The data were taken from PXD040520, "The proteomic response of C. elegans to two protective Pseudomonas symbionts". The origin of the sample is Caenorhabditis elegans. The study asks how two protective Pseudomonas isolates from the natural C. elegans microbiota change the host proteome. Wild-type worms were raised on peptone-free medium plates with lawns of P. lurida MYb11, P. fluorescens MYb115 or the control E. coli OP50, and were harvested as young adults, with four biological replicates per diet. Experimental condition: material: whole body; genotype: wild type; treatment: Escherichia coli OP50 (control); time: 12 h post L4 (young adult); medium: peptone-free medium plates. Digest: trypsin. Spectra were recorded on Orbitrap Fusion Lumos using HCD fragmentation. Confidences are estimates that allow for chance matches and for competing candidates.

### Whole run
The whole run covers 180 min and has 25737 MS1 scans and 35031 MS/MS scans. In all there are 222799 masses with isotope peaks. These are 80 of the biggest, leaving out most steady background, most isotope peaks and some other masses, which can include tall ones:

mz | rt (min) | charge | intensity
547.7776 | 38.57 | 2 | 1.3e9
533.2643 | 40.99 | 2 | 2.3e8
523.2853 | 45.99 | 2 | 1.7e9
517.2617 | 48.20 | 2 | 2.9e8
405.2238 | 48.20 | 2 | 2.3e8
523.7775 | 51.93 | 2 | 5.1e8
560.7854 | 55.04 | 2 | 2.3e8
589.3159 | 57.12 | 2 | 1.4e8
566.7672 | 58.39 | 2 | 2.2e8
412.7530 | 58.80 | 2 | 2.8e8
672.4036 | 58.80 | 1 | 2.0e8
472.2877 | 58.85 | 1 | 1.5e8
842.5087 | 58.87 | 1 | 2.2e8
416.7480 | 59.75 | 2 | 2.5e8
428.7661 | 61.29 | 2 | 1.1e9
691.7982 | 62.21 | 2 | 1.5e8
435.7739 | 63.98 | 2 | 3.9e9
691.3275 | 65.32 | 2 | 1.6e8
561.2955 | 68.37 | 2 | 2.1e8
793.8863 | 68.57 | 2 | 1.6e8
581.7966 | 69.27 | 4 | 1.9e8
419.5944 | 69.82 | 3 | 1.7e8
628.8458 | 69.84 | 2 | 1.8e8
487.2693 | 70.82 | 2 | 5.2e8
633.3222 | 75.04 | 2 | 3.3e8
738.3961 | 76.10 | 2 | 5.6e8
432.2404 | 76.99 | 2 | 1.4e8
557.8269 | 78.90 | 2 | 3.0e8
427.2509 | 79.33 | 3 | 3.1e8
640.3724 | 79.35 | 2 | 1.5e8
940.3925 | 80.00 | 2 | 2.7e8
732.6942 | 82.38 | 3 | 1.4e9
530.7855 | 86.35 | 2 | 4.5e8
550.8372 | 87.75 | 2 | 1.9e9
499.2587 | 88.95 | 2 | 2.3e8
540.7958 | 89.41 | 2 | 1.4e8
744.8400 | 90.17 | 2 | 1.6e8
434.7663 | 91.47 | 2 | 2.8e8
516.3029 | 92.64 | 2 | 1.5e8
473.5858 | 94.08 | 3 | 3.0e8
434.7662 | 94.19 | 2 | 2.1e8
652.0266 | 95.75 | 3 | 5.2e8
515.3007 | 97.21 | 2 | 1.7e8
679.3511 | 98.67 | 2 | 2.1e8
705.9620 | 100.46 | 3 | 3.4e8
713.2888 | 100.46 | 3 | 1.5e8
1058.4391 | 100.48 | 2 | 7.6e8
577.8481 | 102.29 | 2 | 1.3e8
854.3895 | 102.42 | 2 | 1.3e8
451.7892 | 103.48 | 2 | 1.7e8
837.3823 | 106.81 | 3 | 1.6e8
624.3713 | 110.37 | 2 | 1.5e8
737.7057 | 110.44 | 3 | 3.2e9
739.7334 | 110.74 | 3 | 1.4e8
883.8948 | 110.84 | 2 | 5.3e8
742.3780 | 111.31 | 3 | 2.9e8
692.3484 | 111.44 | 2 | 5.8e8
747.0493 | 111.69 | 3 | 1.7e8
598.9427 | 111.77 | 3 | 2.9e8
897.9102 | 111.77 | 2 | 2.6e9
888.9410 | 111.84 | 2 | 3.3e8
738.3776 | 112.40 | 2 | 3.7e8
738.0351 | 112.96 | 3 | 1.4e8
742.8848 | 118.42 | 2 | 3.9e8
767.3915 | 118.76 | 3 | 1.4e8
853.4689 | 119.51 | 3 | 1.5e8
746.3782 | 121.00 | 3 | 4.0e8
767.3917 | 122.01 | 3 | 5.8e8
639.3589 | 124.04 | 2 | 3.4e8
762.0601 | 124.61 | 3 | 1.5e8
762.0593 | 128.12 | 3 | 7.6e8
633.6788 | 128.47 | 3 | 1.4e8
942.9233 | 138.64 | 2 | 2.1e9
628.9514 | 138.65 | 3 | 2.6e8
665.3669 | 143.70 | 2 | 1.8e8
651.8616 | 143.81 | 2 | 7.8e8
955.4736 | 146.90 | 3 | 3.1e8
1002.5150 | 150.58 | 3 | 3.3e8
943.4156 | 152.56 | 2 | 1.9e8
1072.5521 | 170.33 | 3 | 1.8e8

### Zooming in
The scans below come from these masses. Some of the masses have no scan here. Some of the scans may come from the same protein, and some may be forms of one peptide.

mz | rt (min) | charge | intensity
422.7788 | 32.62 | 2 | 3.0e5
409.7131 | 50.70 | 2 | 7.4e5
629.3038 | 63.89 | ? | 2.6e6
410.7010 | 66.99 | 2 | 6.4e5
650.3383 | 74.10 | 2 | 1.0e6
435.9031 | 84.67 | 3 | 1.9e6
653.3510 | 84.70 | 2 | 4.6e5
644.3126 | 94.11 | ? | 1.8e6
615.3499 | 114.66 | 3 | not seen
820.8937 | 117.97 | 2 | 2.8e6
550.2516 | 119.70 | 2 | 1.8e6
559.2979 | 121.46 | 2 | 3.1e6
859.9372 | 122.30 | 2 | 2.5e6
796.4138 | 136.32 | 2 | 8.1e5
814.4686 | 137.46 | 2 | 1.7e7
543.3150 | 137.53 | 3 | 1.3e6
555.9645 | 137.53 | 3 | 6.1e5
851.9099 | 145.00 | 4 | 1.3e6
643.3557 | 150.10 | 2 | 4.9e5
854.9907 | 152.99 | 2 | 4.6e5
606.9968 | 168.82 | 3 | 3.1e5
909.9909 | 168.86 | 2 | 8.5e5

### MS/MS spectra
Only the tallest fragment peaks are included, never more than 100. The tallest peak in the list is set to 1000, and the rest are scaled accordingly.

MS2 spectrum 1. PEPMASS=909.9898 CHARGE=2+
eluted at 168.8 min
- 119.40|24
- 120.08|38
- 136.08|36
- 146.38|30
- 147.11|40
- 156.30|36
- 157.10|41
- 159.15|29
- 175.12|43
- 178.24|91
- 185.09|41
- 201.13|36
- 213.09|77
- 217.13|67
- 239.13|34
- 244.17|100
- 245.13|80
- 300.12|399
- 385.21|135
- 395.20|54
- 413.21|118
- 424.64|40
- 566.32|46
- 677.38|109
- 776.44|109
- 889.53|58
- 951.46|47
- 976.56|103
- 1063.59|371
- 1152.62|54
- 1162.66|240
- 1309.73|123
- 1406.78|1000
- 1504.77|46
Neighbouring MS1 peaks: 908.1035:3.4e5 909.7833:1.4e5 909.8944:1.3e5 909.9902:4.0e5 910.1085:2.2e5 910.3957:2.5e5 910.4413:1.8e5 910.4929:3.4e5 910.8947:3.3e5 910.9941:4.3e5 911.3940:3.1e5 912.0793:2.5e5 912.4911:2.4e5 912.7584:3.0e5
Putative peptide: SPDLPFVSSIVGGLFAGR (very strong)
Protein: Galectin (lec-12, Q5ZR27)
Fragment ions: 120.08 imm. F | 157.10 a2 | 175.12 y1 | 185.09 b2 | 201.13 internal SI | 213.09 internal PD | 217.13 internal PF-28 | 245.13 internal PF | 300.12 b3 | 385.21 a4 | 413.21 b4 | 677.38 y7 | 776.44 y8 | 889.53 y9 | 976.56 y10 | 1063.59 y11 | 1162.66 y12 | 1309.73 y13 | 1406.78 y14

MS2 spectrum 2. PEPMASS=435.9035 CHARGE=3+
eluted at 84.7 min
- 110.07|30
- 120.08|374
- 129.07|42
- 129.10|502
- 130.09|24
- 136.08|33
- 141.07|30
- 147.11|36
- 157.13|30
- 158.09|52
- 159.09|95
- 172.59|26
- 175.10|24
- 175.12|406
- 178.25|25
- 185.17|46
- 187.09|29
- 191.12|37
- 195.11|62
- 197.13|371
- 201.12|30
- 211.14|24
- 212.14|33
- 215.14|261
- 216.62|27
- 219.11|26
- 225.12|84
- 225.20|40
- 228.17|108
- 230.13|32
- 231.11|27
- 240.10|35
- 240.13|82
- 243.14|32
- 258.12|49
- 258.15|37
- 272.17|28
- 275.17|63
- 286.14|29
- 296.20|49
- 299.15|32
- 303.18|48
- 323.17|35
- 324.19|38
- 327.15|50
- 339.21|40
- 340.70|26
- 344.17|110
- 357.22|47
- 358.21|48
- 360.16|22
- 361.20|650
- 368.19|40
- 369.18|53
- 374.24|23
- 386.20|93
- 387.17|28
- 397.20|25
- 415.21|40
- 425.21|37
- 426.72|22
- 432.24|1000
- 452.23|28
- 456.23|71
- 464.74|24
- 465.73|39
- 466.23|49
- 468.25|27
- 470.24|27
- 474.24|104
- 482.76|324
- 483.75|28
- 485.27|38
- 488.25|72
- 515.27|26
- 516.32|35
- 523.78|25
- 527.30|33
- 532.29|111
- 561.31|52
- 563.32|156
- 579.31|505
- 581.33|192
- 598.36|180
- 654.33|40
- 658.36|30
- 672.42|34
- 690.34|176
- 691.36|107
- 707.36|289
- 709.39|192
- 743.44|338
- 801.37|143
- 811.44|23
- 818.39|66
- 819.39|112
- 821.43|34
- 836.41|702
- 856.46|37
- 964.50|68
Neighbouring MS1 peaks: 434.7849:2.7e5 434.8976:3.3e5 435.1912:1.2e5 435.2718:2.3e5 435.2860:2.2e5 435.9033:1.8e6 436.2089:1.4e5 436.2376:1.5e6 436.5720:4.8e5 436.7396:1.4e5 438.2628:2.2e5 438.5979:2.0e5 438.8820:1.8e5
Putative peptide: ELVKEQFAWR (very strong)
Protein: Plectin/eS10 N-terminal domain-containing protein (rps-10, O01869)
Fragment ions: 120.08 imm. F | 158.09 y1-17 | 159.09 imm. W | 172.59 y2-17^2 | 175.12 y1 | 191.12 internal FA-28 | 215.14 a2 | 216.62 y3^2 | 219.11 internal FA | 225.12 b2-18 | 228.17 internal VK | 240.13 internal KE-18 | 243.14 b2 | 258.15 internal KE | 324.19 b3-18 | 339.21 internal VKE-18 | 344.17 y2-17 | 357.22 internal VKE | 361.20 y2 | 368.19 internal KEQ-18 | 386.20 internal KEQ | 415.21 y3-17 | 432.24 y3 | 464.74 b8-17^2 | 474.24 y7-17^2 | 482.76 y7^2 | 523.78 y8-17^2 | 532.29 y8^2 | 579.31 y4 | 581.33 b5-18 | 690.34 y5-17 | 707.36 y5 | 709.39 b6-18 | 818.39 y6-18 | 819.39 y6-17 | 836.41 y6 | 856.46 b7-18 | 964.50 y7

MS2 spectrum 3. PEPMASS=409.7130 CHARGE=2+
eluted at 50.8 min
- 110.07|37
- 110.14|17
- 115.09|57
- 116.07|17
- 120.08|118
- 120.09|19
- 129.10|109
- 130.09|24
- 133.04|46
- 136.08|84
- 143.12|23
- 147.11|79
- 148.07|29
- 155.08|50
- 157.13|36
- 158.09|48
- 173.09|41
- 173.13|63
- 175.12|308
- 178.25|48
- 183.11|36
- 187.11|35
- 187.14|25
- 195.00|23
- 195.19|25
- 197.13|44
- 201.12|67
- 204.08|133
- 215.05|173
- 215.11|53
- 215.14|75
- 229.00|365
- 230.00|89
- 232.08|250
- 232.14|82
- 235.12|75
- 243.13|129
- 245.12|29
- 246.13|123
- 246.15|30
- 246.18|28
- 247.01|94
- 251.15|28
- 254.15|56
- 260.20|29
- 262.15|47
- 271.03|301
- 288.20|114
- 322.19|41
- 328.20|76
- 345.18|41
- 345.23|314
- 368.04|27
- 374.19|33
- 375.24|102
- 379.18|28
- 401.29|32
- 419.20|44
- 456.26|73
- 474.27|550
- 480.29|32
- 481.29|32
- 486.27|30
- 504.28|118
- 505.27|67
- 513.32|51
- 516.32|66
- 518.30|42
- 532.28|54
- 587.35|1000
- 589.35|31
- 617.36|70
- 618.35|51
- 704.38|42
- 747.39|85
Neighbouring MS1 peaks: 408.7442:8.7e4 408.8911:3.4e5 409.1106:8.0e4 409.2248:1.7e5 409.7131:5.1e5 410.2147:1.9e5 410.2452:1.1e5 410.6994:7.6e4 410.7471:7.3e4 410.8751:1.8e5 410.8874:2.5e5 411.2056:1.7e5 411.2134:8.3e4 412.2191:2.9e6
Putative peptide: AC(cam)LELGR (very strong)
Protein: CPG4 domain-containing protein (CELE_E01G4.6, G5EDV0)
Fragment ions: 133.04 imm. C(cam) | 158.09 y1-17 | 175.12 y1 | 204.08 a2 | 215.11 y2-17 | 215.14 internal LE-28 | 232.08 b2 | 232.14 y2 | 243.13 internal LE | 328.20 y3-17 | 345.23 y3 | 374.19 y6^2 | 456.26 y4-18 | 474.27 y4 | 587.35 y5 | 747.39 y6

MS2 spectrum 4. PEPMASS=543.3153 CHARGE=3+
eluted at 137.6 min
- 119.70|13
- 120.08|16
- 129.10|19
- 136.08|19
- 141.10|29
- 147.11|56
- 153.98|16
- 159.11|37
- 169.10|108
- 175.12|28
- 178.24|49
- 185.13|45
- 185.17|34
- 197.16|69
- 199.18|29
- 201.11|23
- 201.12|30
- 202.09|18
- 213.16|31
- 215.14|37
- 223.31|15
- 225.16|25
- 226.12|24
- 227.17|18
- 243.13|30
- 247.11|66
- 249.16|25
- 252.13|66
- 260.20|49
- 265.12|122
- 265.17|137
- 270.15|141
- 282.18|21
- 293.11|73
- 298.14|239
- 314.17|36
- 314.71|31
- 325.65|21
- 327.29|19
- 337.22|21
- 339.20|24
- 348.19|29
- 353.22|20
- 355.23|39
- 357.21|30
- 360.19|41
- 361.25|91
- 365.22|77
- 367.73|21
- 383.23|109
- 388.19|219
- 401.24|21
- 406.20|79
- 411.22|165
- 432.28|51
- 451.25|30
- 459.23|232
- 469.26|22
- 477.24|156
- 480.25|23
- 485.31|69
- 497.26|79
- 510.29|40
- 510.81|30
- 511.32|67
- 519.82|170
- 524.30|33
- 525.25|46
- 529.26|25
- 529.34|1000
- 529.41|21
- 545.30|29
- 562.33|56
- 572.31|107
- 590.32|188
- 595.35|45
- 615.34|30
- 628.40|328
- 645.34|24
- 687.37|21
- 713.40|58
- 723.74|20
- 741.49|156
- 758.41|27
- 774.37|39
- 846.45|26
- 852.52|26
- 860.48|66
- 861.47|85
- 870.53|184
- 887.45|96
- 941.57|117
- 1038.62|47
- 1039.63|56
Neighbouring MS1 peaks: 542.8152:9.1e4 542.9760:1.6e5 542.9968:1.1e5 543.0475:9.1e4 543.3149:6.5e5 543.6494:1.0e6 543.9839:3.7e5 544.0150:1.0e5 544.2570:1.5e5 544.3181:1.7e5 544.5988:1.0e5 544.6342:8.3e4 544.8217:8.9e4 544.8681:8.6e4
Putative peptide: EYLALPAEIVPATIK (very strong)
Protein: Plectin/eS10 N-terminal domain-containing protein (rps-10, O01869)
Fragment ions: 129.10 y1-18 | 136.08 imm. Y | 141.10 internal PA-28 | 147.11 y1 | 169.10 internal PA | 185.13 internal LA | 185.17 internal IV-28 | 213.16 internal IV | 215.14 internal TI | 243.13 internal EI | 252.13 internal PAT-18 | 260.20 y2 | 265.12 a2 | 265.17 y5^2 | 270.15 internal PAT | 282.18 internal ALP | 293.11 b2 | 298.14 internal PAE | 314.17 internal AEI | 314.71 y6^2 | 348.19 internal YLA | 353.22 internal ALPA | 361.25 y3 | 383.23 internal PATI | 388.19 b3-18 | 406.20 b3 | 411.22 internal LPAE | 432.28 y4 | 459.23 b4-18 | 477.24 b4 | 510.29 internal PAEIV | 510.81 y10-18^2 | 511.32 y5-18 | 519.82 y10^2 | 529.34 y5 | 562.33 a5 | 572.31 b5-18 | 590.32 b5 | 628.40 y6 | 687.37 b6 | 741.49 y7 | 758.41 b7 | 852.52 y8-18 | 870.53 y8 | 887.45 b8 | 941.57 y9 | 1038.62 y10 | 1039.63 y10 isotope

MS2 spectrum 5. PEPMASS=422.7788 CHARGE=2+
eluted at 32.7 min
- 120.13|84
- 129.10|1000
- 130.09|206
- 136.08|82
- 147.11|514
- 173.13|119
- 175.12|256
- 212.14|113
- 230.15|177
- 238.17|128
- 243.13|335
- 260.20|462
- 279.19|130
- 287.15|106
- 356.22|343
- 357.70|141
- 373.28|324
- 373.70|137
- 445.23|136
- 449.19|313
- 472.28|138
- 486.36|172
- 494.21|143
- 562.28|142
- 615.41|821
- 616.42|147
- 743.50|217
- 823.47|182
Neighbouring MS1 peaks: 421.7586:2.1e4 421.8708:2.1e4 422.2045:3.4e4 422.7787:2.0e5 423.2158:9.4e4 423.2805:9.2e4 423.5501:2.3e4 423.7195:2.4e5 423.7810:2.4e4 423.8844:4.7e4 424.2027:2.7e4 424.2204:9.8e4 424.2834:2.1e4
Putative peptide: TKEIILK (very strong)
Protein: NADH dehydrogenase [ubiquinone] flavoprotein 1, mitochondrial (nuo-1, Q17880)
Fragment ions: 129.10 y1-18 | 130.09 y1-17 | 147.11 y1 | 212.14 b2-18 | 230.15 b2 | 243.13 internal EI | 260.20 y2 | 356.22 internal EII | 373.28 y3 | 472.28 b4 | 486.36 y4 | 615.41 y5 | 743.50 y6

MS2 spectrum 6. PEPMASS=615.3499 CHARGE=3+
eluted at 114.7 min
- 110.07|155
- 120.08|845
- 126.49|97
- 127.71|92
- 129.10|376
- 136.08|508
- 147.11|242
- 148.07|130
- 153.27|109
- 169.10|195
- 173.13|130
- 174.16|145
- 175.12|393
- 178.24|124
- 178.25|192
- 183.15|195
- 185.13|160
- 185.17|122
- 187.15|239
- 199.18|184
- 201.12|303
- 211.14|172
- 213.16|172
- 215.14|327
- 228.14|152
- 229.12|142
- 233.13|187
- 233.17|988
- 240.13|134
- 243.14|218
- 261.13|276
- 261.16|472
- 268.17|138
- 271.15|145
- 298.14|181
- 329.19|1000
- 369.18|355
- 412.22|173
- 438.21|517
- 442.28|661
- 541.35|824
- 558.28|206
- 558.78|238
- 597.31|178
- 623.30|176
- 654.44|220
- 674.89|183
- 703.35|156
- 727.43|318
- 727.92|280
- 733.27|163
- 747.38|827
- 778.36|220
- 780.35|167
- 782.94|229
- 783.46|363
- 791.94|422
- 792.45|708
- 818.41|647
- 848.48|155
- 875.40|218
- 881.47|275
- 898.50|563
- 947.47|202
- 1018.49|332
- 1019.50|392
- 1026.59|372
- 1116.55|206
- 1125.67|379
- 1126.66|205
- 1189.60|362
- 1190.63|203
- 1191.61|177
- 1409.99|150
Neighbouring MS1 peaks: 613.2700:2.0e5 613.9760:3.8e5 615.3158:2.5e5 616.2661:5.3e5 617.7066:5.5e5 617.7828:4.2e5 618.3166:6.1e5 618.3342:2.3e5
Putative peptide: no reliable match
Several fragments fit a peptide of similar m/z: FLESQIVKDEIVIPGR (3+), giving 175.12 y1 | 261.16 b2 | 329.19 y3 | 442.28 y4 | 541.35 y5 | 898.50 y8 | 1026.59 y9

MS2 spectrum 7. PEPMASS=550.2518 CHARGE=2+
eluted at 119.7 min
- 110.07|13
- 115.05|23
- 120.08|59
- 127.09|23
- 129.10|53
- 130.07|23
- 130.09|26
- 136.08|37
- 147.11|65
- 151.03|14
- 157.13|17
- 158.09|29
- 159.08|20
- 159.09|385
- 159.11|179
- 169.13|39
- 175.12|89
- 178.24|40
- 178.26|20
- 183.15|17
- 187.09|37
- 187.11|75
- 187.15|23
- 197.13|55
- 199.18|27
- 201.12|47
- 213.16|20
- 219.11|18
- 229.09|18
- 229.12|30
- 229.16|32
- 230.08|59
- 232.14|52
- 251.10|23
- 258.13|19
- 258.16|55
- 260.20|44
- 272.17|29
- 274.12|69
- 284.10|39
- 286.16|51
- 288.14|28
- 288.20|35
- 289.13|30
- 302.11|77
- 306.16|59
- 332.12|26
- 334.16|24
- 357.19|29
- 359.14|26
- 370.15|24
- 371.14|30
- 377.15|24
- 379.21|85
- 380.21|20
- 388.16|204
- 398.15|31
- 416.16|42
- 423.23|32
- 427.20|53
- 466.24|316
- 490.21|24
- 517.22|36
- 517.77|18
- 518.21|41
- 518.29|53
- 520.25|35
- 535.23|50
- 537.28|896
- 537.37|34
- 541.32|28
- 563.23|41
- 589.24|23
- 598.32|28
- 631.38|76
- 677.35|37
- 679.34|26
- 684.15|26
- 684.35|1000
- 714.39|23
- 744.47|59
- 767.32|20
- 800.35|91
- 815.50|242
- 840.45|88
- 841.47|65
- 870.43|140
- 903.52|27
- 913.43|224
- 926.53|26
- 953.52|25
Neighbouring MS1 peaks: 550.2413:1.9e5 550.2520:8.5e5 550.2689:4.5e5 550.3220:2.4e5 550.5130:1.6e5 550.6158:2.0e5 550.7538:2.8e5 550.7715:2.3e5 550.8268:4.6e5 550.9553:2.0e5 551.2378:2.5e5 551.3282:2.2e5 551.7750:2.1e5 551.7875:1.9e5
Putative peptide: GGDWFASFGR (very strong)
Protein: NADH dehydrogenase [ubiquinone] flavoprotein 1, mitochondrial (nuo-1, Q17880)
Fragment ions: 115.05 b2 | 120.08 imm. F | 158.09 y1-17 | 159.08 internal AS | 159.09 imm. W | 175.12 y1 | 219.11 internal FA | 230.08 b3 | 232.14 y2 | 274.12 internal DW-28 | 302.11 internal DW | 306.16 internal WF-28 | 334.16 internal WF | 359.14 internal GDW | 379.21 y3 | 388.16 a4 | 398.15 b4-18 | 416.16 b4 | 427.20 y7-17^2 | 466.24 y4 | 535.23 a5 | 537.28 y5 | 563.23 b5 | 684.35 y6 | 870.43 y7
Likely interfering peptide: VWAIILTER (2+), giving 286.16 b2 | 357.19 b3 | 518.29 y4 | 631.38 y5 | 744.47 y6 | 815.50 y7 | 926.53 b8

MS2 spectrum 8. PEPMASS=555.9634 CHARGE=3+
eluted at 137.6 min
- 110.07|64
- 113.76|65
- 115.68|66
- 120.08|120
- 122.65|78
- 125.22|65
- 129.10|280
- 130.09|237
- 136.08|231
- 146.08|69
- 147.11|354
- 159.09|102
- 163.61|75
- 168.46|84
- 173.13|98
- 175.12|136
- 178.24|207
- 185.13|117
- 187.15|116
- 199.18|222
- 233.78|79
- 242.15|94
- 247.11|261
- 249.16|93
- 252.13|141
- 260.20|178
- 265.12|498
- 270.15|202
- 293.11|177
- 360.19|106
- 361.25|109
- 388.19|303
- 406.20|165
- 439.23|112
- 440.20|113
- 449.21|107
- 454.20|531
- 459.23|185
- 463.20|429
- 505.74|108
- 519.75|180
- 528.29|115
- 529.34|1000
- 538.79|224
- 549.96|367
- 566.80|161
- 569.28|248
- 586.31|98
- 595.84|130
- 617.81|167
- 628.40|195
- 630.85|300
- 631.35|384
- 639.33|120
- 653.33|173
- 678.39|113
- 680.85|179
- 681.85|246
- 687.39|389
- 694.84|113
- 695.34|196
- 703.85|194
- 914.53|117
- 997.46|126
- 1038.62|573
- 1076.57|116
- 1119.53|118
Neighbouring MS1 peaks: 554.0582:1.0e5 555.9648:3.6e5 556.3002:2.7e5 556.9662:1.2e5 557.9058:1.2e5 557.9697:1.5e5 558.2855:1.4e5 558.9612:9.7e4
Against scan 4, this peptide measures about 37.94 Da heavier. Recurring here: scan 4's b2, b3, y1, y2, y3, y5 and y6. Shifted by that mass, divided by the ion's charge: that scan's y10 to 1076.57, y10^2 to 538.79.
Putative peptide: EYLALPAEIVPATIK + a calcium ion in place of two protons (+37.947 Da) (site open) (strong)
Protein: Plectin/eS10 N-terminal domain-containing protein (rps-10, O01869)
Fragment ions: 129.10 y1-18 | 130.09 y1-17 | 136.08 imm. Y | 147.11 y1 | 185.13 internal LA | 252.13 internal PAT-18 | 260.20 y2 | 265.12 a2 | 270.15 internal PAT | 293.11 b2 | 361.25 y3 | 388.19 b3-18 | 406.20 b3 | 459.23 b4-18 | 529.34 y5 | 538.79 y10^2 | 549.96 p-18^3 | 628.40 y6 | 630.85 y12^2 | 631.35 y12^2 isotope | 678.39 y13-18^2 | 687.39 y13^2 | 1076.57 y10 | 1119.53 b10-18

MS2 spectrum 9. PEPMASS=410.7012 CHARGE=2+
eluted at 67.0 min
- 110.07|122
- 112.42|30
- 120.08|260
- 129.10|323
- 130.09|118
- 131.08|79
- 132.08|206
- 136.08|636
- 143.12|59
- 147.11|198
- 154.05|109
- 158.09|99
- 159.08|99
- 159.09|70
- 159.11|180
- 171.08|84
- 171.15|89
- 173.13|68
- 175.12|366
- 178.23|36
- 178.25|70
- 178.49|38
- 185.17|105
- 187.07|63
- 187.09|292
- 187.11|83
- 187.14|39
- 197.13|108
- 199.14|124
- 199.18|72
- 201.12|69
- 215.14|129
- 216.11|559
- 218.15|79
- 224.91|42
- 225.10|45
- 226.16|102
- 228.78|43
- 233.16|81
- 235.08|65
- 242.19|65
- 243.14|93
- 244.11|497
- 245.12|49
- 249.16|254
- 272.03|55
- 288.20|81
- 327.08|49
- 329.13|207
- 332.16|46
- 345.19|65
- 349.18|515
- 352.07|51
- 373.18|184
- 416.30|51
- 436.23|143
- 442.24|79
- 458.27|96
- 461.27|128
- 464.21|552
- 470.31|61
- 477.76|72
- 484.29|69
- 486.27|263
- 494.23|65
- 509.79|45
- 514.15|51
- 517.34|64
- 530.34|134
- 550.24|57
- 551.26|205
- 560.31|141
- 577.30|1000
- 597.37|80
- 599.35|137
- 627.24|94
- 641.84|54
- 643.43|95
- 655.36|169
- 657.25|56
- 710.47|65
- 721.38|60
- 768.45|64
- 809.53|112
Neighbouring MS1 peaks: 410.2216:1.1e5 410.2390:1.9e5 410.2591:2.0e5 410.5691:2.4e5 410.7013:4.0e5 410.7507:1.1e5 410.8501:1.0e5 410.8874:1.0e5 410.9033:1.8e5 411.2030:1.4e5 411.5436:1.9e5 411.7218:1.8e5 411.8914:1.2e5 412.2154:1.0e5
Putative peptide: GWLDSSR (weak)
Protein: Protein unc-112 (unc-112, Q18685), if the peptide is right
Fragment ions: 158.09 y1-17 | 159.09 imm. W | 175.12 y1 | 216.11 a2 | 244.11 b2 | 332.16 y3-17 | 349.18 y3 | 373.18 y6-18^2 | 464.21 y4 | 577.30 y5

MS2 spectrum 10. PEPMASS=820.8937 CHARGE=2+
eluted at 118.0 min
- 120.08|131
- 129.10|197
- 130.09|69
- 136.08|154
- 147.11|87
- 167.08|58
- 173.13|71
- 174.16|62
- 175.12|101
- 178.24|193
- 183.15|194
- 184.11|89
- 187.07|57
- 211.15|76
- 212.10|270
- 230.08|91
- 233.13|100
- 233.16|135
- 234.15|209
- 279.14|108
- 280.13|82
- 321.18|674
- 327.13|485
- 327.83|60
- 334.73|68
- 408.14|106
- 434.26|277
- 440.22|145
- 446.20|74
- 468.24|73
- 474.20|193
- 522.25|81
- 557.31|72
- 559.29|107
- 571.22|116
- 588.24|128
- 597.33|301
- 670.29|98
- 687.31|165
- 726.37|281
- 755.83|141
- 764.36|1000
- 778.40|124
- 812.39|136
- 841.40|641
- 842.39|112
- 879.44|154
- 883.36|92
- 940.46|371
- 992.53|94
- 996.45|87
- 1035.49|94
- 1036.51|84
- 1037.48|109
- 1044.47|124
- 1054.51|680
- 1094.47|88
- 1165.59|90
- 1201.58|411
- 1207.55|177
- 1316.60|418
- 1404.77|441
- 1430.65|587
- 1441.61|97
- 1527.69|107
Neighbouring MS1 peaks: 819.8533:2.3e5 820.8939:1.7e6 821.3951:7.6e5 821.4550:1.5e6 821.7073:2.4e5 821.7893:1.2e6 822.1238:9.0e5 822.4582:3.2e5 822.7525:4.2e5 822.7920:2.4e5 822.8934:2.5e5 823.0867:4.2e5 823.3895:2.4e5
Putative peptide: LPNDFNVDEYISSK (very strong)
Protein: Protein unc-112 (unc-112, Q18685)
Fragment ions: 120.08 imm. F | 129.10 y1-18 | 130.09 y1-17 | 136.08 imm. Y | 147.11 y1 | 183.15 a2 | 184.11 internal PN-28 | 211.15 b2 | 212.10 internal PN | 230.08 internal ND | 234.15 y2 | 321.18 y3 | 327.13 internal PND | 408.14 internal DEY | 434.26 y4 | 440.22 b4 | 474.20 internal PNDF | 597.33 y5 | 687.31 internal PNDFNV | 726.37 y6 | 755.83 y13-17^2 | 764.36 y13^2 | 812.39 p-17^2 | 841.40 y7 | 940.46 y8 | 1036.51 y9-18 | 1037.48 y9-17 | 1044.47 b9 | 1054.51 y9 | 1201.58 y10 | 1207.55 b10 | 1316.60 y11 | 1430.65 y12 | 1527.69 y13

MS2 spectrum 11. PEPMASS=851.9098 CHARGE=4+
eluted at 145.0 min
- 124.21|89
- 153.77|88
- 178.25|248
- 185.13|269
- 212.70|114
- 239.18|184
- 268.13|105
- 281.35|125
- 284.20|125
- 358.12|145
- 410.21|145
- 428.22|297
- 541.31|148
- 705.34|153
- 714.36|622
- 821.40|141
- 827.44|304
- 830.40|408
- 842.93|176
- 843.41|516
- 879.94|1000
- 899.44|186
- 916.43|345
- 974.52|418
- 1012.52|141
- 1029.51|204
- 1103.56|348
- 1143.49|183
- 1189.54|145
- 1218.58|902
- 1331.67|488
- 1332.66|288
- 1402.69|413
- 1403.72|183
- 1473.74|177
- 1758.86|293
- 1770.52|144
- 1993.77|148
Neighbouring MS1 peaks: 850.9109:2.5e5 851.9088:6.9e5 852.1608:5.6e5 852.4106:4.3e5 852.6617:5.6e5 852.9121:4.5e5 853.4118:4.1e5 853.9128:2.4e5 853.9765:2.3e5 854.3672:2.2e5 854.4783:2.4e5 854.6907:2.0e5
Putative peptide: IAVTDSEEALC(cam)NTEIPSTAAIDEFISSEHVR (strong)
Protein: CPG4 domain-containing protein (CELE_E01G4.6, G5EDV0)
Fragment ions: 185.13 b2 | 284.20 b3 | 714.36 y6 | 827.44 y7 | 830.40 y22^3 | 879.94 y16^2 | 916.43 b9 | 974.52 y8 | 1029.51 b10 | 1103.56 y9 | 1189.54 b11 | 1218.58 y10 | 1331.67 y11 | 1402.69 y12 | 1473.74 y13 | 1758.86 y16

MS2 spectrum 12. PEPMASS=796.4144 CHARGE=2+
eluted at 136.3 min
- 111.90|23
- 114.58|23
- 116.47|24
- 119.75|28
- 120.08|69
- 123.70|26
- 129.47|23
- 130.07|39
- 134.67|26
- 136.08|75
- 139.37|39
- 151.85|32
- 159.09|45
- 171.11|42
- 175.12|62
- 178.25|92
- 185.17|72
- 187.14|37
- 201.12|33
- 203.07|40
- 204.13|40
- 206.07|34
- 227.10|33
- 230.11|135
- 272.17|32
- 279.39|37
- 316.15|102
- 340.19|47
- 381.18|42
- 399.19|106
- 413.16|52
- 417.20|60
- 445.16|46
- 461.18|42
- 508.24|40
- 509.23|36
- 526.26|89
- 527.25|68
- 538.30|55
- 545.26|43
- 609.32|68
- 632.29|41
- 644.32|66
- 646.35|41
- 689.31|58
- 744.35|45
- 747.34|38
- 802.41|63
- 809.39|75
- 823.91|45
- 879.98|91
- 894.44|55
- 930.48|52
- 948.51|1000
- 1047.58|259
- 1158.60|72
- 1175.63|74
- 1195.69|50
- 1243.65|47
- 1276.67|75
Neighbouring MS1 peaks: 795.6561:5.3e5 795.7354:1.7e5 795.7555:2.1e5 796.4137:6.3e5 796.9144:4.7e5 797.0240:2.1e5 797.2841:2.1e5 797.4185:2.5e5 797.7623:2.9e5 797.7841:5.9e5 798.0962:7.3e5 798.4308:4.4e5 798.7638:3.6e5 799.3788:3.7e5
Putative peptide: SDLTQVPELADYLK (very strong)
Protein: Protein unc-112 (unc-112, Q18685)
Fragment ions: 136.08 imm. Y | 203.07 b2 | 227.10 internal PE | 230.11 internal TQ | 316.15 b3 | 399.19 b4-18 | 417.20 b4 | 527.25 b5-18 | 538.30 y4 | 545.26 b5 | 609.32 y5 | 644.32 b6 | 930.48 y8-18 | 948.51 y8 | 1047.58 y9 | 1158.60 y10-17 | 1175.63 y10 | 1276.67 y11

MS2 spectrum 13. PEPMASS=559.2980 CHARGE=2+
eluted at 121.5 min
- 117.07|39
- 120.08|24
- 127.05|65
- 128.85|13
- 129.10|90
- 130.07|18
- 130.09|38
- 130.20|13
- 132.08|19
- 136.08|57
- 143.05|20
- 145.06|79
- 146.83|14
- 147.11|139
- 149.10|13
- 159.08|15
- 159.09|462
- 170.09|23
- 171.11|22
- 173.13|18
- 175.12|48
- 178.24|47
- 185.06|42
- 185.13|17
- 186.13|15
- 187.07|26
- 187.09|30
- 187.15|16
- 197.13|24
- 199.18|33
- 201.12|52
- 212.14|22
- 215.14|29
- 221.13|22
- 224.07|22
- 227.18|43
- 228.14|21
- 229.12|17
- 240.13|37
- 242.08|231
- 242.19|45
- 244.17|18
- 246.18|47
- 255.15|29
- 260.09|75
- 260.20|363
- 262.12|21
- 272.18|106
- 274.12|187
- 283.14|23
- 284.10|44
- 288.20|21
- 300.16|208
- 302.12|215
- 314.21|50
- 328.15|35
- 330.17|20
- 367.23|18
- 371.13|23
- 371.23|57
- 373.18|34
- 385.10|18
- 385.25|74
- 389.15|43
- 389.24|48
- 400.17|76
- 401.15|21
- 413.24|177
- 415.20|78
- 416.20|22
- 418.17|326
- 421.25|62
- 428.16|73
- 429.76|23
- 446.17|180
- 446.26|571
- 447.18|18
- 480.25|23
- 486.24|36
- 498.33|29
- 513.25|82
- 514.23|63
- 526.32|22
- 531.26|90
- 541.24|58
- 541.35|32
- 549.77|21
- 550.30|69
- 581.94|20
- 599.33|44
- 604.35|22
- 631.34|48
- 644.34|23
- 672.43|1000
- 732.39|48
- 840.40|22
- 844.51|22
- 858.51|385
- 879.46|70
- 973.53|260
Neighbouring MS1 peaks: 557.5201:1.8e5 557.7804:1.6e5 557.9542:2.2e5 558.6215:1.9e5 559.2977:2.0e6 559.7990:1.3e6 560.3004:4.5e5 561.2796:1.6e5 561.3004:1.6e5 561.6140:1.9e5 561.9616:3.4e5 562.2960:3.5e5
Putative peptide: GSDWILGELK (very strong)
Protein: NADH dehydrogenase [ubiquinone] flavoprotein 1, mitochondrial (nuo-1, Q17880)
Fragment ions: 117.07 a2 | 127.05 b2-18 | 129.10 y1-18 | 130.09 y1-17 | 145.06 b2 | 147.11 y1 | 159.08 internal GE-28 | 159.09 imm. W | 171.11 internal LG | 187.07 internal GE | 199.18 internal IL-28 | 227.18 internal IL | 242.08 b3-18 | 242.19 y2-18 | 260.09 b3 | 260.20 y2 | 274.12 internal DW-28 | 300.16 internal LGE | 302.12 internal DW | 371.23 y3-18 | 389.15 internal SDW | 389.24 y3 | 413.24 internal ILGE | 415.20 internal DWI | 418.17 a4 | 421.25 y7-17^2 | 428.16 b4-18 | 429.76 y7^2 | 446.17 b4 | 446.26 y4 | 541.24 b5-18 | 550.30 p-18^2 | 672.43 y6 | 840.40 b8-18 | 858.51 y7 | 973.53 y8

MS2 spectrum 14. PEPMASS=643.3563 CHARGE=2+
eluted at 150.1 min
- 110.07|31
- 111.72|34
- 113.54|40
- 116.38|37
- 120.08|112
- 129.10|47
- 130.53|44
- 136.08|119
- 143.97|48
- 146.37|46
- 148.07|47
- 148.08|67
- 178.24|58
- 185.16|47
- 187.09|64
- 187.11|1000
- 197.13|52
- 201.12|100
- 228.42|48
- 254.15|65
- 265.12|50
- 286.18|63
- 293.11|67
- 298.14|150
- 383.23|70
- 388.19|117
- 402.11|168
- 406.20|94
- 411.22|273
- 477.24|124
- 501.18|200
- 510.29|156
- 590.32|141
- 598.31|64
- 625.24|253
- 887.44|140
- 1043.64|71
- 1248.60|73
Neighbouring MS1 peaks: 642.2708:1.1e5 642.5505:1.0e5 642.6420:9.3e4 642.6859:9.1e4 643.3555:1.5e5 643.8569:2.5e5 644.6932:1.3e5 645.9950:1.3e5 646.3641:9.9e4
Against scan 4, the neutral mass is about 342.23 Da lighter. The peaks in common include scan 4's b2, b3, b4, b5 and b8. Moved by the same mass: scan 4's y5 to 187.11 (y2 here), y6 to 286.18 (y3 here).
Putative peptide: EYLALPAEIVPA (very strong)
Protein: Plectin/eS10 N-terminal domain-containing protein (rps-10, O01869)
Fragment ions: 136.08 imm. Y | 187.11 y2 | 197.13 internal VP | 265.12 a2 | 286.18 y3 | 293.11 b2 | 298.14 internal PAE | 388.19 b3-18 | 406.20 b3 | 411.22 internal LPAE | 477.24 b4 | 510.29 y5-18 | 590.32 b5 | 887.44 b8

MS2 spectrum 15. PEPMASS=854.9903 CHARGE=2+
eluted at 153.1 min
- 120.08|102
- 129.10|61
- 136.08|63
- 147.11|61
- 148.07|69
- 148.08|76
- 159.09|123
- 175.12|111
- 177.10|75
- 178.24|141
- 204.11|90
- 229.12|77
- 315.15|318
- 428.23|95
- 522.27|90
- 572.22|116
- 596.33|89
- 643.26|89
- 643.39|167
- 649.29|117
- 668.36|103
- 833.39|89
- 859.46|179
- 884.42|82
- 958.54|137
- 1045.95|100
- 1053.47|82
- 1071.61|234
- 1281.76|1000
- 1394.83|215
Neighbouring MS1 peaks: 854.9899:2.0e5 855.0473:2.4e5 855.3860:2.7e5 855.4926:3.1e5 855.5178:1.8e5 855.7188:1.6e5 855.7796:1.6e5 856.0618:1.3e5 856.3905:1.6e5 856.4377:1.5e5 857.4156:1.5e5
Putative peptide: WQLPILVTDLNIQR (very strong)
Protein: Protein unc-112 (unc-112, Q18685)
Fragment ions: 159.09 imm. W | 175.12 y1 | 229.12 internal DL | 315.15 b2 | 428.23 b3 | 643.39 y5 | 859.46 y7 | 958.54 y8 | 1071.61 y9 | 1281.76 y11 | 1394.83 y12

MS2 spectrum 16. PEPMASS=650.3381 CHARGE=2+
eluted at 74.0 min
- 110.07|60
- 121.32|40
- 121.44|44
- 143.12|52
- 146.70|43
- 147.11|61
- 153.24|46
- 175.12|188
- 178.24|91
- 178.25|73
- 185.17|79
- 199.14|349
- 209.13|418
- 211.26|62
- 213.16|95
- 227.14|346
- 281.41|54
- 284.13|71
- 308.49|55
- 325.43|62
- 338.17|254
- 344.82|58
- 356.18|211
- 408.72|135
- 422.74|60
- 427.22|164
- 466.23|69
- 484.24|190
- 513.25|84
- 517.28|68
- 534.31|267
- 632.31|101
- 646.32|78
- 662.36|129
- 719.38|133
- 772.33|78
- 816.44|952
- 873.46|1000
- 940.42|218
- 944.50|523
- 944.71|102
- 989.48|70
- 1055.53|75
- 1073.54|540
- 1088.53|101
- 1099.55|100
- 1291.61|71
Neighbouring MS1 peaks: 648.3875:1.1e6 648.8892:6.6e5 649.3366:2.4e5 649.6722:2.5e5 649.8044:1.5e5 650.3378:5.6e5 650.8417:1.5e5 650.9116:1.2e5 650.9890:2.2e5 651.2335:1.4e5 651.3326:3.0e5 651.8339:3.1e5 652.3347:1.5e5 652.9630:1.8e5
Putative peptide: (+26)-VTEAGPGGAPVYR (strong)
Protein: Plectin/eS10 N-terminal domain-containing protein (rps-10, O01869)
Fragment ions: 175.12 y1 | 199.14 a2 | 209.13 b2-18 | 227.14 b2 | 338.17 b3-18 | 356.18 b3 | 408.72 y8^2 | 427.22 b4 | 466.23 b5-18 | 484.24 b5 | 517.28 y4-17 | 534.31 y4 | 662.36 y6 | 719.38 y7 | 816.44 y8 | 873.46 y9 | 944.50 y10 | 1055.53 y11-18 | 1073.54 y11

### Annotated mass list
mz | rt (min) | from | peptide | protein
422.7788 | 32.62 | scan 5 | TKEIILK | nuo-1
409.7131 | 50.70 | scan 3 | AC(cam)LELGR | CPG4 domain-containing protein (G5EDV0)
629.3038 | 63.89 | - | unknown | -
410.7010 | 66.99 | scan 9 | GWLDSSR (uncertain) | unc-112, if the peptide is right
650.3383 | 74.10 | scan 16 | (+26)-VTEAGPGGAPVYR | rps-10
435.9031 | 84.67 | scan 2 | ELVKEQFAWR | rps-10
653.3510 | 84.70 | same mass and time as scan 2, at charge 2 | ELVKEQFAWR | rps-10
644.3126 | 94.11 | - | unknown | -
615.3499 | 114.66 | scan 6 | unknown | -
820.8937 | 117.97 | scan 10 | LPNDFNVDEYISSK | unc-112
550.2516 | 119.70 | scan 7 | GGDWFASFGR | nuo-1
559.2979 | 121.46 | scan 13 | GSDWILGELK | nuo-1
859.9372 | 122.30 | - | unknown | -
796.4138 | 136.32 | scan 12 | SDLTQVPELADYLK | unc-112
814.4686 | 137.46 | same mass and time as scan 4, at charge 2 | EYLALPAEIVPATIK | rps-10
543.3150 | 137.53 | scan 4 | EYLALPAEIVPATIK | rps-10
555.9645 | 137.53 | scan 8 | EYLALPAEIVPATIK with a calcium ion in place of two protons (+37.947 Da); the site is not settled | rps-10
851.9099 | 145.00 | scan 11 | IAVTDSEEALC(cam)NTEIPSTAAIDEFISSEHVR | CPG4 domain-containing protein (G5EDV0)
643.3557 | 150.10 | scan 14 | EYLALPAEIVPA | rps-10
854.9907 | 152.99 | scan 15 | WQLPILVTDLNIQR | unc-112
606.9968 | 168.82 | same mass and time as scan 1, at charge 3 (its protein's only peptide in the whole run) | SPDLPFVSSIVGGLFAGR | lec-12 (rests on one peptide)
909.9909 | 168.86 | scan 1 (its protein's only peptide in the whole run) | SPDLPFVSSIVGGLFAGR | lec-12 (rests on one peptide)

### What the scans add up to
- Scans 2, 4, 8, 14 and 16: 4 peptides of Plectin/eS10 N-terminal domain-containing protein (rps-10, O01869). These scans cover residues 54-63, 79-93 and 126-138 of its 149 residues.
- Scans 3 and 11: 2 peptides of CPG4 domain-containing protein (CELE_E01G4.6, G5EDV0). These scans cover residues 759-765 and 768-798 of its 884 residues.
- Scans 5, 7 and 13: 3 peptides of NADH dehydrogenase [ubiquinone] flavoprotein 1, mitochondrial (nuo-1, Q17880). These scans cover residues 76-92 and 269-278 of its 479 residues.
- Scans 10, 12 and 15: 3 peptides of Protein unc-112 (unc-112, Q18685). These scans cover residues 15-28, 397-410 and 552-565 of its 720 residues. Scan 9 may belong here too.